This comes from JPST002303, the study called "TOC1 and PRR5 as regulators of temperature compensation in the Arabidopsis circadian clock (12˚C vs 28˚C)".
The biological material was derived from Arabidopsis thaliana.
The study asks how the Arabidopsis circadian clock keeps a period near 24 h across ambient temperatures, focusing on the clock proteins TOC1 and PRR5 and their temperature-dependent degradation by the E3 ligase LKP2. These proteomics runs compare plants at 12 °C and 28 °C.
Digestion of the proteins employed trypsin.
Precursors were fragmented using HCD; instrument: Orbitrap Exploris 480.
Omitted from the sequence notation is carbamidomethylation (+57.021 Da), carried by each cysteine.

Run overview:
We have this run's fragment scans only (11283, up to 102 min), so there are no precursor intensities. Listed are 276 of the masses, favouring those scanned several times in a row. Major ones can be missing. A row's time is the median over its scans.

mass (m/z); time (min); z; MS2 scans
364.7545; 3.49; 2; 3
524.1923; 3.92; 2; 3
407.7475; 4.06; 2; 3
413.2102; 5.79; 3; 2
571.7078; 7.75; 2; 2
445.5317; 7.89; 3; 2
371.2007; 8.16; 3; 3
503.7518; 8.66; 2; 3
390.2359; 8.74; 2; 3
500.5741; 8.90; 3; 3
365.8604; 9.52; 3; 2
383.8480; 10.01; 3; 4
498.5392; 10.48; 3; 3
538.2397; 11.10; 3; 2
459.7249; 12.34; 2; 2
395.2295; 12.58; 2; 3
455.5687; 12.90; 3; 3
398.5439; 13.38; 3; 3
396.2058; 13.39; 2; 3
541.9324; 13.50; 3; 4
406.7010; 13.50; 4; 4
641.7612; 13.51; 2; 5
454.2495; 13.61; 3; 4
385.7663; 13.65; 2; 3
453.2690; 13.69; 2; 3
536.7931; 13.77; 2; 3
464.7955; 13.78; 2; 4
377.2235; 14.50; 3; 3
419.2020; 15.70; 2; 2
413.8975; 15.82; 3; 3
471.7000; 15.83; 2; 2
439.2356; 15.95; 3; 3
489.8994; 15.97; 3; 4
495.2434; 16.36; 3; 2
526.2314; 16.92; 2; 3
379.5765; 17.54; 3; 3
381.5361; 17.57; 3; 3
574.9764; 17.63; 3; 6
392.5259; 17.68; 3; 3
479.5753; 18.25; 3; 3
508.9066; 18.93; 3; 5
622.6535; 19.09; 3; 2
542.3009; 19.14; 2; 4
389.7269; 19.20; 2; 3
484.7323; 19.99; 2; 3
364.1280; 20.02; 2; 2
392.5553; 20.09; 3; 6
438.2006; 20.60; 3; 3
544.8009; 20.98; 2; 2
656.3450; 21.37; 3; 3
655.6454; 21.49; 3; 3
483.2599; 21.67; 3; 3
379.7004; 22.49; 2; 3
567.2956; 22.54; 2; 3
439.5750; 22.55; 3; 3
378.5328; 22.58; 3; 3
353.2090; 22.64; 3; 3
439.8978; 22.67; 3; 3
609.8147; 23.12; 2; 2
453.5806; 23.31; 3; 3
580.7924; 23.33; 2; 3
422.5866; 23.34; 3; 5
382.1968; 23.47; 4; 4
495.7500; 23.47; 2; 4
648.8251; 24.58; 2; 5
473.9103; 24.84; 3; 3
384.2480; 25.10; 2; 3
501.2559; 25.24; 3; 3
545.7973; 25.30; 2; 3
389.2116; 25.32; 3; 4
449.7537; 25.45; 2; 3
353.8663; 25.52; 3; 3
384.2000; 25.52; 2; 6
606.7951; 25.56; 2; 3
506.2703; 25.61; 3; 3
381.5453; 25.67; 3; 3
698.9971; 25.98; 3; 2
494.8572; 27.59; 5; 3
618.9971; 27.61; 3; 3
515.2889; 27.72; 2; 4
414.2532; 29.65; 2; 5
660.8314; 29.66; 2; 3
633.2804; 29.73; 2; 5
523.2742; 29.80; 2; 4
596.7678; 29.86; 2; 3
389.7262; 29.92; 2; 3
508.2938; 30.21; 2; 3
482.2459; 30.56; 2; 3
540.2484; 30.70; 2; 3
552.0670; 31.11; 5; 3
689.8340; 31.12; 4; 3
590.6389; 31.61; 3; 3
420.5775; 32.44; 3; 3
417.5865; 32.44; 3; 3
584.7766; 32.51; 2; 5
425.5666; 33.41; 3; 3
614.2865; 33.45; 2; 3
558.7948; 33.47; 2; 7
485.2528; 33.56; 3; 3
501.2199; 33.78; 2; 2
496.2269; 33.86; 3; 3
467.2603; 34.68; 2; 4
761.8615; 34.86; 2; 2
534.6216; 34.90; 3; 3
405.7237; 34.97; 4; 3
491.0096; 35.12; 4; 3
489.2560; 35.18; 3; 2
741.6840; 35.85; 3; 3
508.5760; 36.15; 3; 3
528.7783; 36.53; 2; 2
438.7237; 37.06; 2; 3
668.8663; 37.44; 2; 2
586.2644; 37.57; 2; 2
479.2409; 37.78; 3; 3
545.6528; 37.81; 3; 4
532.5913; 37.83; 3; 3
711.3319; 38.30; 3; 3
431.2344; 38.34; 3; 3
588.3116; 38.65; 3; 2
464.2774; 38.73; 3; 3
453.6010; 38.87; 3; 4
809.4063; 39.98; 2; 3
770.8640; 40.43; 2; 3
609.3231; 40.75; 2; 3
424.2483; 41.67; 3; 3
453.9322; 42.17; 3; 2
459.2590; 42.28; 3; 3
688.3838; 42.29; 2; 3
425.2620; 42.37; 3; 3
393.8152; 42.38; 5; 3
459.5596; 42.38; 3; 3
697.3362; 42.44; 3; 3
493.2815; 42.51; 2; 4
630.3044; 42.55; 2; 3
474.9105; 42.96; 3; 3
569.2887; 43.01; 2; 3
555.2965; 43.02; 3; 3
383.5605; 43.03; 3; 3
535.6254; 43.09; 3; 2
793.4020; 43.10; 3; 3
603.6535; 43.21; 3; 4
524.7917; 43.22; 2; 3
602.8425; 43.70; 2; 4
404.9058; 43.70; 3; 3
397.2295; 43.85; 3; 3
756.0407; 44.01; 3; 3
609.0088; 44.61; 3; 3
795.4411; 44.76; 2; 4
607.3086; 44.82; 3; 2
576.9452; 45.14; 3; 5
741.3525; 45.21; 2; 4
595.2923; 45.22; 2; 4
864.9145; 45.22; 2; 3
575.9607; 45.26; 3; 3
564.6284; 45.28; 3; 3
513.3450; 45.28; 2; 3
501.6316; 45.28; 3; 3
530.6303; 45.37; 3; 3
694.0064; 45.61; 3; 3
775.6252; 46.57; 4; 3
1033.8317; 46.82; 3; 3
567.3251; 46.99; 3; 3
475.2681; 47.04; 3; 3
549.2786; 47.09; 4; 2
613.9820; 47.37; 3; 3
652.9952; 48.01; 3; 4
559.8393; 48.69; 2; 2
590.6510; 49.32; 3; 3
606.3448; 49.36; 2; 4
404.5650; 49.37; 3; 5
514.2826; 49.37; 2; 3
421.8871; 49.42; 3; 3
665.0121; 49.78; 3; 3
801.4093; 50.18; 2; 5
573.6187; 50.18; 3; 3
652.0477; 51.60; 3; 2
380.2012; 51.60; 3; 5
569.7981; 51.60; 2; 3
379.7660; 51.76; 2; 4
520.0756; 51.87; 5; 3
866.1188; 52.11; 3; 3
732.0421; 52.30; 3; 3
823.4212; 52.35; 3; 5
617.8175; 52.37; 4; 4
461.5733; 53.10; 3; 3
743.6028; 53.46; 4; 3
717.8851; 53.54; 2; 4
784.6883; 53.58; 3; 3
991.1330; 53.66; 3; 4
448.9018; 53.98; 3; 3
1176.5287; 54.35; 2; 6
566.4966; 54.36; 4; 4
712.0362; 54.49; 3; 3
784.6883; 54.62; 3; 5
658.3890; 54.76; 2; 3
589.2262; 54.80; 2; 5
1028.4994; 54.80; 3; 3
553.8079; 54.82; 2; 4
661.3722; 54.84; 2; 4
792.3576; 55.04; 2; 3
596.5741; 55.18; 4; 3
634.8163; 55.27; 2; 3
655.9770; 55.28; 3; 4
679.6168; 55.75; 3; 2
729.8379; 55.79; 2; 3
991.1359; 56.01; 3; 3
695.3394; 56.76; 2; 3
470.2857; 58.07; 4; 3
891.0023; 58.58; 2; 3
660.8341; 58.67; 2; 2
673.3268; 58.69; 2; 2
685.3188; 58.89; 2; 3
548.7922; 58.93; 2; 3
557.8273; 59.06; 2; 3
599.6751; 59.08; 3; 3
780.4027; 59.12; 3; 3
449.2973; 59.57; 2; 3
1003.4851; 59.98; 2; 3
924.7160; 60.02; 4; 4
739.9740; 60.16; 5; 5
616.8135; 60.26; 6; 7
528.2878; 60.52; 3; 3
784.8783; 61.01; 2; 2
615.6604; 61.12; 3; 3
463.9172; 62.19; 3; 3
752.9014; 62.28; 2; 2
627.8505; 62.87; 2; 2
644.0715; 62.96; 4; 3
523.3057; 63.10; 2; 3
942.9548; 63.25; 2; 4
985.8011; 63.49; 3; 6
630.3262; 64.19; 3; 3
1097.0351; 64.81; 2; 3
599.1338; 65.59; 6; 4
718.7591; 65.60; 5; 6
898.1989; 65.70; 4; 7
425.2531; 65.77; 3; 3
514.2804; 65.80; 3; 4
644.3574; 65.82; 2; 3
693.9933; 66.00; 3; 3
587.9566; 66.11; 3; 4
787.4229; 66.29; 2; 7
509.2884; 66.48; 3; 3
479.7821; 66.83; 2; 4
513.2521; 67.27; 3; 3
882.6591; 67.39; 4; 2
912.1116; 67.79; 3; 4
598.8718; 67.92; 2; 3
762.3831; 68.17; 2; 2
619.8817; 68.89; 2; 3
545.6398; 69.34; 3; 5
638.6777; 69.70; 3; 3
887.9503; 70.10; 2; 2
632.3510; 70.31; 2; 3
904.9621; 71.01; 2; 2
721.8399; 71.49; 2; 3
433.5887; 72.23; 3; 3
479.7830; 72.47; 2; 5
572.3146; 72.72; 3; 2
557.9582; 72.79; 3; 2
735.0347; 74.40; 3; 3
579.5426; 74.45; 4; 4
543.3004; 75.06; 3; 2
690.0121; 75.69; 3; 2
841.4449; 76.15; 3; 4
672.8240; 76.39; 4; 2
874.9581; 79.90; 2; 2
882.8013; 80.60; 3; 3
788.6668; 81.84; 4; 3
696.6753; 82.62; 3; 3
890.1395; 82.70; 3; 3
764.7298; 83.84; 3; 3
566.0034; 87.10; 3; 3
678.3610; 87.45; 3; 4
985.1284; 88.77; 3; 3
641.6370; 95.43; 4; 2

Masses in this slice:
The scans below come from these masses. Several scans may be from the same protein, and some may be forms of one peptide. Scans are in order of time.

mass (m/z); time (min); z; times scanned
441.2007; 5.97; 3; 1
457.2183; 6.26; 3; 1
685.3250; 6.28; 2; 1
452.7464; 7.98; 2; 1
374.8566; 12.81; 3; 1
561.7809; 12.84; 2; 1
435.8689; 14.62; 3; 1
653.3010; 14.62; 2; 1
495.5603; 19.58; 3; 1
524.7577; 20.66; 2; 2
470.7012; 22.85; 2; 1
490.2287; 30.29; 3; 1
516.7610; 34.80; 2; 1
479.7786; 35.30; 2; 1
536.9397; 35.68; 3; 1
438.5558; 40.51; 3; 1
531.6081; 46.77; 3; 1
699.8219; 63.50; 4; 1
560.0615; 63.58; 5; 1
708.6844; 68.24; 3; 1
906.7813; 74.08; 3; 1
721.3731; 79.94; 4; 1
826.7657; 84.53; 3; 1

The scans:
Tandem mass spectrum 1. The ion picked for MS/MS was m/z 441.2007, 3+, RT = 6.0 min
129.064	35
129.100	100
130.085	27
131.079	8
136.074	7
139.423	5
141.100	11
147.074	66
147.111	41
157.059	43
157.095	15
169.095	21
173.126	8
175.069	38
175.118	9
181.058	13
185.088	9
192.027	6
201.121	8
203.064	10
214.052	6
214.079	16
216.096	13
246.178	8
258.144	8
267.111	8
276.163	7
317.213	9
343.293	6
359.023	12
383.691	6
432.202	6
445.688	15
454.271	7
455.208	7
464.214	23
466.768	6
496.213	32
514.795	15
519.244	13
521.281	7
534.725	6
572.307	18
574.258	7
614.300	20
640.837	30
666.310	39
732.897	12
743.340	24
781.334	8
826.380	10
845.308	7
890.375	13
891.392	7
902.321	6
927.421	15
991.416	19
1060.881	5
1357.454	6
Proposed peptide: SSGVTM[Oxidation]ECHAVK
Confidence in the match: secure
Close rivals: none
Fragment ions: [(147.111, "y1+"), (246.178, "y2+"), (317.213, "y3+"), (454.271, "y4+"), (614.300, "y5+"), (743.340, "y6+"), (890.375, "y7+"), (445.688, "y7++"), (991.416, "y8+"), (496.213, "y8++"), (574.258, "y10++"), (175.069, "b2+"), (432.202, "b5+"), (129.100, "y1-H2O+"), (130.085, "y1-NH3+"), (826.380, "y7-CH4SO+"), (927.421, "y8-CH4SO+"), (464.214, "y8-CH4SO++"), (157.059, "b2-H2O+"), (214.079, "b3-H2O+"), (147.074, "a2+"), (157.095, "int(GV)"), (173.126, "int(VT-CO)"), (201.121, "int(VT)")]

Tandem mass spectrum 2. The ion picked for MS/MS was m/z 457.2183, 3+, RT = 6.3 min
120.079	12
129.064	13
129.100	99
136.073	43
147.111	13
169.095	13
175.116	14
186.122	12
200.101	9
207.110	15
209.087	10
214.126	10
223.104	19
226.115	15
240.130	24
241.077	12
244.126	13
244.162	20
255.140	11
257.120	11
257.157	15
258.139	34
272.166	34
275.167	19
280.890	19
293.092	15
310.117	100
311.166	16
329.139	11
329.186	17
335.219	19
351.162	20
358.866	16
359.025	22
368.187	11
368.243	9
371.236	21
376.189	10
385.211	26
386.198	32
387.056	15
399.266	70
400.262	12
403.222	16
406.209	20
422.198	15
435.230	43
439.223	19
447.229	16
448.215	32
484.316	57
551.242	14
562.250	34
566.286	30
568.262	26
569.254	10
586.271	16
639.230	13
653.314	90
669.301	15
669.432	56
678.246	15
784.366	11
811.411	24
Proposed peptide: EKAQEMSYQQK
Confidence in the match: secure
Close rivals: none
Fragment ions: [(147.111, "y1+"), (275.167, "y2+"), (403.222, "y3+"), (566.286, "y4+"), (653.314, "y5+"), (784.366, "y6+"), (258.139, "b2+"), (329.186, "b3+"), (586.271, "b5+"), (129.100, "y1-H2O+"), (257.157, "y2-H2O+"), (385.211, "y3-H2O+"), (386.198, "y3-NH3+"), (240.130, "b2-H2O+"), (311.166, "b3-H2O+"), (439.223, "b4-H2O+"), (568.262, "b5-H2O+"), (569.254, "b5-NH3+"), (329.139, "int(AQE)"), (136.073, "imm(Y)")]

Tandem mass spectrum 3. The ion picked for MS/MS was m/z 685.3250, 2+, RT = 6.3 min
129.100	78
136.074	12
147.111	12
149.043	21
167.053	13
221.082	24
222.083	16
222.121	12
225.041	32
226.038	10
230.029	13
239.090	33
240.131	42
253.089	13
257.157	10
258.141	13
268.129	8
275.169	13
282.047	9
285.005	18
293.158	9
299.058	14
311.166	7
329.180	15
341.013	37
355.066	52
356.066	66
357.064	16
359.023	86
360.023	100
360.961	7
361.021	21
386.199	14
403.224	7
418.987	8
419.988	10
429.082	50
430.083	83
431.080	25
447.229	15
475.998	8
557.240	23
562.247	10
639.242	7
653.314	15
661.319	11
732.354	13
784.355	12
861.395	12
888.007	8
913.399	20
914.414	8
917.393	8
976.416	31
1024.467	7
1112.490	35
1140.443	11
The same neutral mass as scan 2, at another charge and at about the same time. Shared peaks include that scan's b2+, b3+, y1+, y2+, y3+, y5+ and y6+.
Proposed peptide: EKAQEMSYQQK
Confidence in the match: secure
Close rivals: none
Fragment ions: [(147.111, "y1+"), (275.169, "y2+"), (403.224, "y3+"), (653.314, "y5+"), (784.355, "y6+"), (913.399, "y7+"), (1112.490, "y9+"), (258.141, "b2+"), (329.180, "b3+"), (129.100, "y1-H2O+"), (257.157, "y2-H2O+"), (386.199, "y3-NH3+"), (240.131, "b2-H2O+"), (311.166, "b3-H2O+"), (136.074, "imm(Y)")]

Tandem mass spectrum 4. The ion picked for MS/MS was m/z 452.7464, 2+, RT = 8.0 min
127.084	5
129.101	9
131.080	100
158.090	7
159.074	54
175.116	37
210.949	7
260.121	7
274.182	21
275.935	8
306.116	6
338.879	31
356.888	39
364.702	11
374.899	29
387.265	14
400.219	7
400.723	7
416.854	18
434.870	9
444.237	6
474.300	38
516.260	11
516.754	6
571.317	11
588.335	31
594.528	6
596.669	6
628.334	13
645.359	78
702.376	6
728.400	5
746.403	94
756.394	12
Proposed peptide: SATGNSIVR
Confidence in the match: secure
Close rivals: none
Fragment ions: [(175.116, "y1+"), (274.182, "y2+"), (387.265, "y3+"), (474.300, "y4+"), (588.335, "y5+"), (645.359, "y6+"), (746.403, "y7+"), (159.074, "b2+"), (260.121, "b3+"), (158.090, "y1-NH3+"), (571.317, "y5-NH3+"), (628.334, "y6-NH3+"), (728.400, "y7-H2O+"), (364.702, "y7-H2O++"), (400.219, "y8-H2O++"), (131.080, "a2+")]

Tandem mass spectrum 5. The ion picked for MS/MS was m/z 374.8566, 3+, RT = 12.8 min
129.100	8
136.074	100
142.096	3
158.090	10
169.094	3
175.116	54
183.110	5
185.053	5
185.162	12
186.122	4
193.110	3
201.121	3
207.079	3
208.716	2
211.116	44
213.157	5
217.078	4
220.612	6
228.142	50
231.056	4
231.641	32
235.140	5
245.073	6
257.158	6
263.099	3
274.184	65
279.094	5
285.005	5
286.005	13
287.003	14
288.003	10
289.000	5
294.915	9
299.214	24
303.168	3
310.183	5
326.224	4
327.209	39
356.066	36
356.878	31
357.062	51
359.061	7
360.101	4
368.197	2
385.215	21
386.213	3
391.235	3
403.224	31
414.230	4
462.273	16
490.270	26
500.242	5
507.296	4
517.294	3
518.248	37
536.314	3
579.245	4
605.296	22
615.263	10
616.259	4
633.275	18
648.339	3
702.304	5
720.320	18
Proposed peptide: ARVYDDEVR
Confidence in the match: secure
Close rivals: none
Fragment ions: [(175.116, "y1+"), (274.184, "y2+"), (403.224, "y3+"), (518.248, "y4+"), (633.275, "y5+"), (228.142, "b2+"), (327.209, "b3+"), (490.270, "b4+"), (605.296, "b5+"), (720.320, "b6+"), (158.090, "y1-NH3+"), (257.158, "y2-NH3+"), (385.215, "y3-H2O+"), (193.110, "y3-H2O++"), (500.242, "y4-H2O+"), (615.263, "y5-H2O+"), (211.116, "b2-NH3+"), (310.183, "b3-NH3+"), (702.304, "b6-H2O+"), (299.214, "a3+"), (462.273, "a4+"), (217.078, "int(DE-CO)"), (231.056, "int(DD)"), (245.073, "int(DE)"), (279.094, "int(YD)"), (360.101, "int(DDE)"), (136.074, "imm(Y)")]

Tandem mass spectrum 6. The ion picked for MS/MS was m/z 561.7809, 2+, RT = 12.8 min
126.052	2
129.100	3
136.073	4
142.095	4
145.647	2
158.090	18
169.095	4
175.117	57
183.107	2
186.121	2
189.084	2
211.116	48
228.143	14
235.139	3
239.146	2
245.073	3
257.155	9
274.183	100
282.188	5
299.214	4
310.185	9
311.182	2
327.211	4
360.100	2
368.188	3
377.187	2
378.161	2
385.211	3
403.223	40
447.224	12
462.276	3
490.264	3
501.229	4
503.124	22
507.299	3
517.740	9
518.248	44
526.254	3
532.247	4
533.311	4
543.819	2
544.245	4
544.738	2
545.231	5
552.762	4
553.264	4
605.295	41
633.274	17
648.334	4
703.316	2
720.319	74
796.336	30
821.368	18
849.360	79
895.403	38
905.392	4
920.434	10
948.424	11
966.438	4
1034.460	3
The same neutral mass as scan 5, at another charge and at about the same time. Shared peaks include that scan's b3+, b5+, b6+, y1+, y2+, y3+, y4+ and y5+.
Proposed peptide: ARVYDDEVR
Confidence in the match: secure
Close rivals: none
Fragment ions: [(175.117, "y1+"), (274.183, "y2+"), (403.223, "y3+"), (518.248, "y4+"), (633.274, "y5+"), (796.336, "y6+"), (895.403, "y7+"), (526.254, "y8++"), (228.143, "b2+"), (327.211, "b3+"), (605.295, "b5+"), (720.319, "b6+"), (849.360, "b7+"), (948.424, "b8+"), (158.090, "y1-NH3+"), (257.155, "y2-NH3+"), (385.211, "y3-H2O+"), (517.740, "y8-NH3++"), (211.116, "b2-NH3+"), (310.185, "b3-NH3+"), (299.214, "a3+"), (821.368, "a7+"), (920.434, "a8+"), (552.762, "p-H2O++"), (553.264, "p-NH3++"), (245.073, "int(DE)"), (360.100, "int(DDE)"), (378.161, "int(VYD)"), (136.073, "imm(Y)")]

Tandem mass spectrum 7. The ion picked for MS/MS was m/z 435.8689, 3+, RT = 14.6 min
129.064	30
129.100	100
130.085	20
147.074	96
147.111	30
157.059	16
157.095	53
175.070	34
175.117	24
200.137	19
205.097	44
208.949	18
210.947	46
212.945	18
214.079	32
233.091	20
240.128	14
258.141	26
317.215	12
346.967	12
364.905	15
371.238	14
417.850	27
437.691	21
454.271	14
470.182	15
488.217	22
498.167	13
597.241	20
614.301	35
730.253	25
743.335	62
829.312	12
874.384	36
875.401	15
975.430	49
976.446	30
Relative to scan 1, the neutral mass is about 16.00 Da lighter. Shared peaks include scan 1's b2+, y1+, y3+, y4+, y5+ and y6+. Shifted by that mass, divided by the ion's charge: that scan's y7+ to 874.384, y7++ to 437.691, y8+ to 975.430, y8++ to 488.217.
Proposed peptide: SSGVTMECHAVK
Confidence in the match: secure
Close rivals: none
Fragment ions: [(147.111, "y1+"), (317.215, "y3+"), (454.271, "y4+"), (614.301, "y5+"), (743.335, "y6+"), (874.384, "y7+"), (437.691, "y7++"), (975.430, "y8+"), (488.217, "y8++"), (175.070, "b2+"), (129.100, "y1-H2O+"), (130.085, "y1-NH3+"), (157.059, "b2-H2O+"), (214.079, "b3-H2O+"), (147.074, "a2+"), (258.141, "int(GVT)")]

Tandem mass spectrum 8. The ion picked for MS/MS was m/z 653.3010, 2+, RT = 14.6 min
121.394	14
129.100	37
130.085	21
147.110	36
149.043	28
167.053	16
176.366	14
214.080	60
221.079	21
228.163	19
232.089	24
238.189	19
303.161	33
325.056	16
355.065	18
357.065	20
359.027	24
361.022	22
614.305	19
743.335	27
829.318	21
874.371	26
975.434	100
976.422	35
The same neutral mass as scan 7, at another charge and at about the same time. The peaks in common include that scan's y1+, y5+ and y8+.
Proposed peptide: SSGVTMECHAVK
Confidence in the match: probable
Close rivals: none
Fragment ions: [(147.110, "y1+"), (614.305, "y5+"), (975.434, "y8+"), (232.089, "b3+"), (130.085, "y1-NH3+"), (214.080, "b3-H2O+")]

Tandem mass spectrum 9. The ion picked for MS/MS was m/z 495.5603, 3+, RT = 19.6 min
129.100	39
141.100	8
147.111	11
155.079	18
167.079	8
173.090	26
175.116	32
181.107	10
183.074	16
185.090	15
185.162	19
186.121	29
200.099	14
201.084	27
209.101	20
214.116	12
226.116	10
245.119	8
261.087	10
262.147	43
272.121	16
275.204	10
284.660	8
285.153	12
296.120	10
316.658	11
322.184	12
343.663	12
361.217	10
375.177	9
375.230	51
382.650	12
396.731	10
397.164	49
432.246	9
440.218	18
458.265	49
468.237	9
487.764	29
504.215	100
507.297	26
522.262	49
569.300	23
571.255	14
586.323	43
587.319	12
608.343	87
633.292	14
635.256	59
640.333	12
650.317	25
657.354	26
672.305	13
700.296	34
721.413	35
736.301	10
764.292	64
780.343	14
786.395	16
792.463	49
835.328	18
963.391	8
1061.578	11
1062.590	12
Proposed peptide: M[Oxidation]RAEMEAQM[Oxidation]LSR
Confidence in the match: secure
Close rivals: none
Fragment ions: [(175.116, "y1+"), (262.147, "y2+"), (375.230, "y3+"), (522.262, "y4+"), (650.317, "y5+"), (375.177, "b3+"), (504.215, "b4+"), (635.256, "b5+"), (764.292, "b6+"), (382.650, "b6++"), (835.328, "b7+"), (963.391, "b8+"), (245.119, "y2-NH3+"), (458.265, "y4-CH4SO+"), (586.323, "y5-CH4SO+"), (633.292, "y5-NH3+"), (316.658, "y5-H2O++"), (657.354, "y6-CH4SO+"), (786.395, "y7-CH4SO+"), (440.218, "b4-CH4SO+"), (571.255, "b5-CH4SO+"), (700.296, "b6-CH4SO+"), (736.301, "a6+")]

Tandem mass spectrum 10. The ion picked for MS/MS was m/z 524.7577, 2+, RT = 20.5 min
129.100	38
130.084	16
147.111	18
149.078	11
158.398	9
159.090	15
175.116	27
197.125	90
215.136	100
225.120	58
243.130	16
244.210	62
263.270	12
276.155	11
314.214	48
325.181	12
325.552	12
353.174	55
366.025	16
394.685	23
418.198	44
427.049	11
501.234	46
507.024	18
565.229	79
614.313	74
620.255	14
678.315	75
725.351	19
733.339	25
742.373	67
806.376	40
Proposed peptide: ELQIM[Oxidation]NER
Confidence in the match: secure
Close rivals: none
Fragment ions: [(175.116, "y1+"), (418.198, "y3+"), (565.229, "y4+"), (678.315, "y5+"), (806.376, "y6+"), (243.130, "b2+"), (501.234, "y4-CH4SO+"), (614.313, "y5-CH4SO+"), (742.373, "y6-CH4SO+"), (394.685, "y6-H2O++"), (225.120, "b2-H2O+"), (353.174, "b3-H2O+"), (215.136, "a2+")]

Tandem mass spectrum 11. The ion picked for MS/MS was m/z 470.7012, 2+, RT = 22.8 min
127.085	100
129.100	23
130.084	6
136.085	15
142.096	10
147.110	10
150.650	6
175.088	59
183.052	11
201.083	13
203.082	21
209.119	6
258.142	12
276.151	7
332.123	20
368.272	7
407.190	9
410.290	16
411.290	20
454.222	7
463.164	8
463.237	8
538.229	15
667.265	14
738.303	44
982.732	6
Proposed peptide: AMAEMMEK
Confidence in the match: secure
Close rivals: none
Fragment ions: [(147.110, "y1+"), (276.151, "y2+"), (407.190, "y3+"), (538.229, "y4+"), (667.265, "y5+"), (738.303, "y6+"), (203.082, "b2+"), (129.100, "y1-H2O+"), (130.084, "y1-NH3+"), (258.142, "y2-H2O+"), (175.088, "a2+"), (332.123, "int(MAE)"), (463.164, "int(MAEM)")]

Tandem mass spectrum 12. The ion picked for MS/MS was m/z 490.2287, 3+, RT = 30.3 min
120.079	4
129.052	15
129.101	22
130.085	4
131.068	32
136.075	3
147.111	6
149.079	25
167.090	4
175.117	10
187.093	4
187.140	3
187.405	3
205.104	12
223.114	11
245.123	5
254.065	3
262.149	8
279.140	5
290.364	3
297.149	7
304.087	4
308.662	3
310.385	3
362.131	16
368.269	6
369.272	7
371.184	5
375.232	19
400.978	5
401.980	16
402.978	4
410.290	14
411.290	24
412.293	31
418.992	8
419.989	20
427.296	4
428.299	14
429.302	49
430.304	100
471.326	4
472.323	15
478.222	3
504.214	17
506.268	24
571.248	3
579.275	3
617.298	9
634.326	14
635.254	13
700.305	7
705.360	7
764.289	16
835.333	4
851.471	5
Compared with scan 9, the neutral mass is about 15.99 Da lighter. The peaks in common include scan 9's b4+, b5+, b6+, b7+, y1+, y2+ and y3+. Shifted by that mass: that scan's y4+ to 506.268, y5+ to 634.326.
Proposed peptide: M[Oxidation]RAEMEAQMLSR
Confidence in the match: probable
Close rivals: none
Fragment ions: [(175.117, "y1+"), (262.149, "y2+"), (375.232, "y3+"), (506.268, "y4+"), (634.326, "y5+"), (705.360, "y6+"), (504.214, "b4+"), (635.254, "b5+"), (764.289, "b6+"), (835.333, "b7+"), (245.123, "y2-NH3+"), (617.298, "y5-NH3+"), (308.662, "y5-H2O++")]

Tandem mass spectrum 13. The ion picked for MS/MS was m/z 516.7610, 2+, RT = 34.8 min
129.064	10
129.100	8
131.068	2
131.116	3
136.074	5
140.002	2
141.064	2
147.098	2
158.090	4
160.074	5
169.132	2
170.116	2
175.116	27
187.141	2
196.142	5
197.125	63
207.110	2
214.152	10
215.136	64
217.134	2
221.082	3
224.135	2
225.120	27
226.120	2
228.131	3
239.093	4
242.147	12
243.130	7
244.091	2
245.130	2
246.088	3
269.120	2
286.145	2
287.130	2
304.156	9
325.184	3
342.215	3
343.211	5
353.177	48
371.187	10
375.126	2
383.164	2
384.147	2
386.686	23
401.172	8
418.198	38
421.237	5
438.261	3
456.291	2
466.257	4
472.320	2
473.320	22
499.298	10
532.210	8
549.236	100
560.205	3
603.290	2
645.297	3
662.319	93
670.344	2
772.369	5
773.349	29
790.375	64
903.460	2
Against scan 10, the neutral mass is about 15.99 Da lighter. Shared peaks include scan 10's b2+, y1+ and y3+. Moved by the same mass: scan 10's y4+ to 549.236, y5+ to 662.319, y6+ to 790.375.
Proposed peptide: ELQIMNER
Confidence in the match: secure
Close rivals: none
Fragment ions: [(175.116, "y1+"), (304.156, "y2+"), (418.198, "y3+"), (549.236, "y4+"), (662.319, "y5+"), (790.375, "y6+"), (903.460, "y7+"), (243.130, "b2+"), (371.187, "b3+"), (158.090, "y1-NH3+"), (286.145, "y2-H2O+"), (287.130, "y2-NH3+"), (401.172, "y3-NH3+"), (532.210, "y4-NH3+"), (645.297, "y5-NH3+"), (772.369, "y6-H2O+"), (773.349, "y6-NH3+"), (386.686, "y6-H2O++"), (225.120, "b2-H2O+"), (353.177, "b3-H2O+"), (466.257, "b4-H2O+"), (215.136, "a2+"), (214.152, "int(LQ-CO)"), (217.134, "int(IM-CO)"), (242.147, "int(LQ)"), (244.091, "int(NE)"), (245.130, "int(IM)"), (246.088, "int(MN)"), (375.126, "int(MNE)")]

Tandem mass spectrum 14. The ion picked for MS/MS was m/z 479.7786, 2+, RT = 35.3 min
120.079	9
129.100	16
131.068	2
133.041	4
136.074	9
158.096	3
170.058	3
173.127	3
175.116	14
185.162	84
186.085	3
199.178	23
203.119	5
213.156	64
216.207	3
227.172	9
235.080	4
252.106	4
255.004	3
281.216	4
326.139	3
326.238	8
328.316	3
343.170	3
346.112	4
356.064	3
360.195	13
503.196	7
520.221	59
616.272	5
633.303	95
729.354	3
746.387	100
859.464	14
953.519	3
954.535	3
Proposed peptide: VLILCGQR
Confidence in the match: secure
Close rivals: none
Fragment ions: [(175.116, "y1+"), (360.195, "y3+"), (520.221, "y4+"), (633.303, "y5+"), (746.387, "y6+"), (859.464, "y7+"), (213.156, "b2+"), (326.238, "b3+"), (343.170, "y3-NH3+"), (503.196, "y4-NH3+"), (616.272, "y5-NH3+"), (729.354, "y6-NH3+"), (185.162, "a2+"), (186.085, "int(GQ)"), (199.178, "int(LI-CO)"), (227.172, "int(LI)"), (346.112, "int(CGQ)"), (133.041, "imm(C(cam))")]

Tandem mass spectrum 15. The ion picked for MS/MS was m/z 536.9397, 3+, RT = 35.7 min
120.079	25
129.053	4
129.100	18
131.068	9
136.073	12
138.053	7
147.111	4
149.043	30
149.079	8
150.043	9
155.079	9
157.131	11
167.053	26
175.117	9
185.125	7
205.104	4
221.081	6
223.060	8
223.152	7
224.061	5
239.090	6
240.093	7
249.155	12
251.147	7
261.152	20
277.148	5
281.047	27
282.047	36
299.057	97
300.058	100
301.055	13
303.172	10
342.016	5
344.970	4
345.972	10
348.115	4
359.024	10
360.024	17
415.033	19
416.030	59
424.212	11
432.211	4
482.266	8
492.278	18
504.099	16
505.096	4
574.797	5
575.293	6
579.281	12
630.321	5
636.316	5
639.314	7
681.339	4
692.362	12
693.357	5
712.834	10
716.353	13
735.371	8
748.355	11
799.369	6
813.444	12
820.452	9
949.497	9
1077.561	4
Proposed peptide: IAM[Oxidation]EAQEKLFEQR
Confidence in the match: secure
Close rivals: none
Fragment ions: [(175.117, "y1+"), (303.172, "y2+"), (432.211, "y3+"), (579.281, "y4+"), (692.362, "y5+"), (820.452, "y6+"), (949.497, "y7+"), (1077.561, "y8+"), (574.797, "y9++"), (639.314, "y10++"), (712.834, "y11++"), (748.355, "y12++"), (185.125, "b2+"), (630.321, "y10-H2O++"), (716.353, "y12-CH4SO++"), (157.131, "a2+"), (120.079, "imm(F)")]

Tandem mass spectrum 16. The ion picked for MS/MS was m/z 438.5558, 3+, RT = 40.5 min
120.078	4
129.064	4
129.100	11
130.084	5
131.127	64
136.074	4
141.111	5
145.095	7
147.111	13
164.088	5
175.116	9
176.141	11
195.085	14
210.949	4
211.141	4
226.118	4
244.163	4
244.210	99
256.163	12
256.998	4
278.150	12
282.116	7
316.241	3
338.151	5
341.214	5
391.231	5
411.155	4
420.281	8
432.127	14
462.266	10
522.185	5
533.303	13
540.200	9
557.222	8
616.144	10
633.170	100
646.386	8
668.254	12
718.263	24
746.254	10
Proposed peptide: GHSEEQLAALMK
Confidence in the match: secure
Close rivals: none
Fragment ions: [(147.111, "y1+"), (278.150, "y2+"), (391.231, "y3+"), (462.266, "y4+"), (533.303, "y5+"), (646.386, "y6+"), (195.085, "b2+"), (282.116, "b3+"), (411.155, "b4+"), (540.200, "b5+"), (668.254, "b6+"), (129.100, "y1-H2O+"), (130.084, "y1-NH3+"), (522.185, "b5-H2O+"), (256.163, "int(LAA)")]

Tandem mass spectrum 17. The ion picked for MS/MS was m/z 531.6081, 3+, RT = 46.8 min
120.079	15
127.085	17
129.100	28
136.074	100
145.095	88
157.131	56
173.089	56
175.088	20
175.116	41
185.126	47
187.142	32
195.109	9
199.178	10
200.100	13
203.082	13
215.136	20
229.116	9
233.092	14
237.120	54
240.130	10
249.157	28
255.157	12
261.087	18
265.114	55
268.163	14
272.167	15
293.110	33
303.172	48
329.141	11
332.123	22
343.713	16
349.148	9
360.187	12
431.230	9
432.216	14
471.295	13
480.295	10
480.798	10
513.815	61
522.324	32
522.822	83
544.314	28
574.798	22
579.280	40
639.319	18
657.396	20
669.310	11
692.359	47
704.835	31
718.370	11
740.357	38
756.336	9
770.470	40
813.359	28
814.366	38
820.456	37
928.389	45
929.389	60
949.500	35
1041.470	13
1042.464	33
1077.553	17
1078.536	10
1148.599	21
Compared with scan 15, this peptide measures about 15.99 Da lighter. Recurring here: that scan's y3+, y4+, y5+, y6+, y7+, y8+, y9++ and y10++. Shifted by that mass, divided by the ion's charge: that scan's y11++ to 704.835, y12++ to 740.357.
Proposed peptide: IAMEAQEKLFEQR
Confidence in the match: secure
Close rivals: none
Fragment ions: [(175.116, "y1+"), (303.172, "y2+"), (432.216, "y3+"), (579.280, "y4+"), (692.359, "y5+"), (820.456, "y6+"), (949.500, "y7+"), (1077.553, "y8+"), (1148.599, "y9+"), (574.798, "y9++"), (639.319, "y10++"), (704.835, "y11++"), (740.357, "y12++"), (185.126, "b2+"), (157.131, "a2+"), (329.141, "int(EAQ)"), (332.123, "int(AME)"), (120.079, "imm(F)")]
Probable second peptide in the scan: TALTYIDGSGNWHR [z=3] - b2+ 173.089, y5+ 669.310, y7+ 813.359, y8+ 928.389, y9+ 1041.470

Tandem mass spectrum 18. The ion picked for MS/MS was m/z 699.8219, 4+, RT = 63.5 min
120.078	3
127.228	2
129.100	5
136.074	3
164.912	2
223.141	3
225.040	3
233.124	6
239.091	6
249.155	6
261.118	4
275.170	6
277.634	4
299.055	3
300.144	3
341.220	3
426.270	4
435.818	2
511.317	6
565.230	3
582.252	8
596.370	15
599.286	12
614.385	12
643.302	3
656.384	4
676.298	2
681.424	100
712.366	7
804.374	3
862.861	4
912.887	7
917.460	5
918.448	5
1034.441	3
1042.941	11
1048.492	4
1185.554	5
Proposed peptide: KQNNNIPYTDEMYHMIKEENER
Confidence in the match: probable
Close rivals: none
Fragment ions: [(804.374, "y6+"), (917.460, "y7+"), (1048.492, "y8+"), (1185.554, "y9+"), (912.887, "y14++"), (1042.941, "y16++"), (599.286, "b5+"), (300.144, "b5++"), (712.366, "b6+"), (1034.441, "y16-NH3++"), (120.078, "b2-H2O++"), (582.252, "b5-NH3+"), (136.074, "imm(Y)")]

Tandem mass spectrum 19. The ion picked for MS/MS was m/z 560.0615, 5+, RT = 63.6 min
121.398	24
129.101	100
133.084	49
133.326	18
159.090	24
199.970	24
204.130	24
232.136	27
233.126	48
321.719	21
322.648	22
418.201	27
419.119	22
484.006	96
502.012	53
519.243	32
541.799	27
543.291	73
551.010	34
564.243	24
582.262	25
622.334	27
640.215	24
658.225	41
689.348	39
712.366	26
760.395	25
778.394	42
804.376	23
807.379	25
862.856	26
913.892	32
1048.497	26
Same neutral mass as scan 18, in a different charge state and at about the same time. The peaks in common include scan 18's b6+, y6+ and y8+.
Proposed peptide: KQNNNIPYTDEMYHMIKEENER
Confidence in the match: uncertain
Close rivals: none
Fragment ions: [(418.201, "y3+"), (804.376, "y6+"), (1048.497, "y8+"), (712.366, "b6+"), (582.262, "b5-NH3+")]

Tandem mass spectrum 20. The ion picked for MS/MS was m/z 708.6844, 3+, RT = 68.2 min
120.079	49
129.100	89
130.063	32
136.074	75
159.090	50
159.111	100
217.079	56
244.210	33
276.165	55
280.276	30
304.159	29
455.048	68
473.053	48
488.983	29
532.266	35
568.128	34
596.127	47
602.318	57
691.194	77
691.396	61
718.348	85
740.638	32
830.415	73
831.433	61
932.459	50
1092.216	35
Proposed peptide: RIGTSSIDTTCTIWDIER
Confidence in the match: probable
Close rivals: none
Fragment ions: [(304.159, "y2+"), (532.266, "y4+"), (718.348, "y5+"), (831.433, "y6+"), (932.459, "y7+"), (602.318, "b6+"), (830.415, "b8+"), (159.090, "imm(W)")]

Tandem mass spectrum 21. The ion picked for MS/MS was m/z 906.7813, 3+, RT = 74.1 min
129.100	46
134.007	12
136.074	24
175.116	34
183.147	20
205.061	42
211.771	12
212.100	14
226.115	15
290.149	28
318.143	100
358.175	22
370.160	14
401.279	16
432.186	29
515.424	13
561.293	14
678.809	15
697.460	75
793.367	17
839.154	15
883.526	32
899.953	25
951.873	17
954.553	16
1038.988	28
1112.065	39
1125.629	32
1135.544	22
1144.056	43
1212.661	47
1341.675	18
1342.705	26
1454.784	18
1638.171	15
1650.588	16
Proposed peptide: M[Oxidation]GINPIMM[Oxidation]SAGELESGNAGEPAKLIR
Confidence in the match: uncertain
Close rivals: M[Oxidation]GINPIM[Oxidation]MSAGELESGNAGEPAKLIR (uncertain)
Same sequence; the site is what is uncertain.
Fragment ions, assuming the first: [(175.116, "y1+"), (401.279, "y3+"), (697.460, "y6+"), (883.526, "y8+"), (954.553, "y9+"), (1125.629, "y11+"), (1212.661, "y12+"), (1341.675, "y13+"), (1454.784, "y14+"), (899.953, "y18++"), (1038.988, "y20++"), (1144.056, "y22++"), (205.061, "b2+"), (318.143, "b3+"), (432.186, "b4+"), (1112.065, "y22-CH4SO++"), (1135.544, "y22-NH3++"), (290.149, "a3+"), (212.100, "int(NP)")]

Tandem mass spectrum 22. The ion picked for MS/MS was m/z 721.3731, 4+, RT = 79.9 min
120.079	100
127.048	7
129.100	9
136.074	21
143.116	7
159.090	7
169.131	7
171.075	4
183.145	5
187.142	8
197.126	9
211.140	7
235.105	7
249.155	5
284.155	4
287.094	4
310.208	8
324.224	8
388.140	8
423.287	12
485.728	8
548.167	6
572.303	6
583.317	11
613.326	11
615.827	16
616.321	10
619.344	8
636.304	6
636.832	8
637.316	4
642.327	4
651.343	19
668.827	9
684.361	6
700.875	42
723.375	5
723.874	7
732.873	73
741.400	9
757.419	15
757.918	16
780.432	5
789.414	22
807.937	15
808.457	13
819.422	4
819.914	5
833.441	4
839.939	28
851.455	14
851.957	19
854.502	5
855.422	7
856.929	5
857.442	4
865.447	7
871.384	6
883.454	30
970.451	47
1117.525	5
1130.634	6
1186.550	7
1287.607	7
Proposed peptide: VPIICTGNDFSTLYAPLIRDGRM[Oxidation]EK
Confidence in the match: probable
Close rivals: none
Fragment ions: [(636.304, "y5+"), (615.827, "y10++"), (651.343, "y11++"), (732.873, "y12++"), (789.414, "y13++"), (839.939, "y14++"), (883.454, "y15++"), (197.126, "b2+"), (310.208, "b3+"), (423.287, "b4+"), (583.317, "b5+"), (684.361, "b6+"), (855.422, "b8+"), (970.451, "b9+"), (1117.525, "b10+"), (129.100, "y1-H2O+"), (572.303, "y5-CH4SO+"), (619.344, "y11-CH4SO++"), (700.875, "y12-CH4SO++"), (723.874, "y12-H2O++"), (757.419, "y13-CH4SO++"), (807.937, "y14-CH4SO++"), (851.455, "y15-CH4SO++"), (723.375, "b7-H2O+"), (169.131, "a2+"), (183.145, "int(PI-CO)"), (211.140, "int(PI)"), (235.105, "int(FS)"), (287.094, "int(GND)"), (324.224, "int(PII)"), (388.140, "int(TGND)"), (120.079, "imm(F)"), (136.074, "imm(Y)"), (757.918, "y13-CH4SO++ iso1"), (851.957, "y15-CH4SO++ iso1")]

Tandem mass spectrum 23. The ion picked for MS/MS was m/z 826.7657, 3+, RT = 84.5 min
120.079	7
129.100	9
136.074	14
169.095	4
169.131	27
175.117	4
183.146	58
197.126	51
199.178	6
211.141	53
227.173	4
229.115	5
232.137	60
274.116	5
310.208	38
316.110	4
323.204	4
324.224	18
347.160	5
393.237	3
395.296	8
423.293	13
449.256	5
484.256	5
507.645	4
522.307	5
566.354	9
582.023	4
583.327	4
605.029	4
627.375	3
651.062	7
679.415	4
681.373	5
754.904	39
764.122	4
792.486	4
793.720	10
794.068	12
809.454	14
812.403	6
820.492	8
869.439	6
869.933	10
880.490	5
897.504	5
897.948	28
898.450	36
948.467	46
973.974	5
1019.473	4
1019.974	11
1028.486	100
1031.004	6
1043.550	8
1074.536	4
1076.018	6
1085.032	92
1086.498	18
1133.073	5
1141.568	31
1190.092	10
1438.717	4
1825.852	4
Compared with scan 22, this peptide measures about 404.19 Da lighter. Recurring here: scan 22's b2+, b3+ and b4+. Moved by the same mass, divided by the ion's charge: scan 22's y11++ to 449.256 (y8++ here), y15++ to 681.373 (y12++ here).
Proposed peptide: VPIICTGNDFSTLYAPLIRDGR
Confidence in the match: secure
Close rivals: none
Fragment ions: [(175.117, "y1+"), (232.137, "y2+"), (347.160, "y3+"), (449.256, "y8++"), (681.373, "y12++"), (754.904, "y13++"), (869.439, "y15++"), (897.948, "y16++"), (948.467, "y17++"), (1028.486, "y18++"), (1085.032, "y19++"), (1141.568, "y20++"), (1190.092, "y21++"), (197.126, "b2+"), (310.208, "b3+"), (423.293, "b4+"), (809.454, "y7-NH3+"), (880.490, "y8-NH3+"), (1043.550, "y9-NH3+"), (1019.473, "y18-H2O++"), (1019.974, "y18-NH3++"), (1076.018, "y19-H2O++"), (169.131, "a2+"), (395.296, "a4+"), (169.095, "int(AP)"), (183.146, "int(PI-CO)"), (199.178, "int(II-CO)"), (211.141, "int(PI)"), (227.173, "int(II)"), (274.116, "int(IC)"), (324.224, "int(PII)"), (484.256, "int(PIIC)"), (120.079, "imm(F)"), (136.074, "imm(Y)"), (898.450, "y16++ iso1")]

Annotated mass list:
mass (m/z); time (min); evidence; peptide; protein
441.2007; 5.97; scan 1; SSGVTM[Oxidation]ECHAVK; IAN8
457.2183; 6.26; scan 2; EKAQEMSYQQK; IAN8
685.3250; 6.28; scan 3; EKAQEMSYQQK; IAN8
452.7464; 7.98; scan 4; SATGNSIVR; IAN8
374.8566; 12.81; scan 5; ARVYDDEVR; RCA
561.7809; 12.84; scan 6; ARVYDDEVR; RCA
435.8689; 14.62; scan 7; SSGVTMECHAVK; IAN8
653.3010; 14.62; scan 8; SSGVTMECHAVK; IAN8
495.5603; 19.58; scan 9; M[Oxidation]RAEMEAQM[Oxidation]LSR; IAN8
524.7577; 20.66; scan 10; ELQIM[Oxidation]NER; IAN8
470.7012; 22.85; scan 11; AMAEMMEK; IAN8
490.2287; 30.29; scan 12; M[Oxidation]RAEMEAQMLSR; IAN8
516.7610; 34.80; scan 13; ELQIMNER; IAN8
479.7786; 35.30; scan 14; VLILCGQR; IAN8
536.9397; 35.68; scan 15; IAM[Oxidation]EAQEKLFEQR; IAN8
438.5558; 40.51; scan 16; GHSEEQLAALMK; IAN8
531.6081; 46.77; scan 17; IAMEAQEKLFEQR; IAN8
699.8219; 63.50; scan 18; KQNNNIPYTDEMYHMIKEENER; IAN8
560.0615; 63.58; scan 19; KQNNNIPYTDEMYHMIKEENER (uncertain); IAN8, if the peptide is right
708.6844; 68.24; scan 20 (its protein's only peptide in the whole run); RIGTSSIDTTCTIWDIER; LWD2 (rests on one peptide)
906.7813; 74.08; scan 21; M[Oxidation]GINPIMM[Oxidation]SAGELESGNAGEPAKLIR (site uncertain); RCA
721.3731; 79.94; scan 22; VPIICTGNDFSTLYAPLIRDGRM[Oxidation]EK; RCA
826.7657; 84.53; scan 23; VPIICTGNDFSTLYAPLIRDGR; RCA

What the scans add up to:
- Scans 1, 2, 3, 4, 7, 8, 9, 10, 11, 12, 13, 14, 15, 16, 17 and 18: 10 peptides of Immune-associated nucleotide-binding protein 8 (IAN8, P54120). These scans cover residues 56-64, 74-85, 195-202, 232-253, 265-284, 288-295, 299-322 and 336-347 of its 353 residues. Scan 19 may belong here too.
- Scans 5, 6, 21, 22 and 23: 4 peptides of Ribulose bisphosphate carboxylase/oxygenase activase, chloroplastic (RCA, P10896). These scans cover residues 182-207, 278-302 and 350-358 of its 474 residues.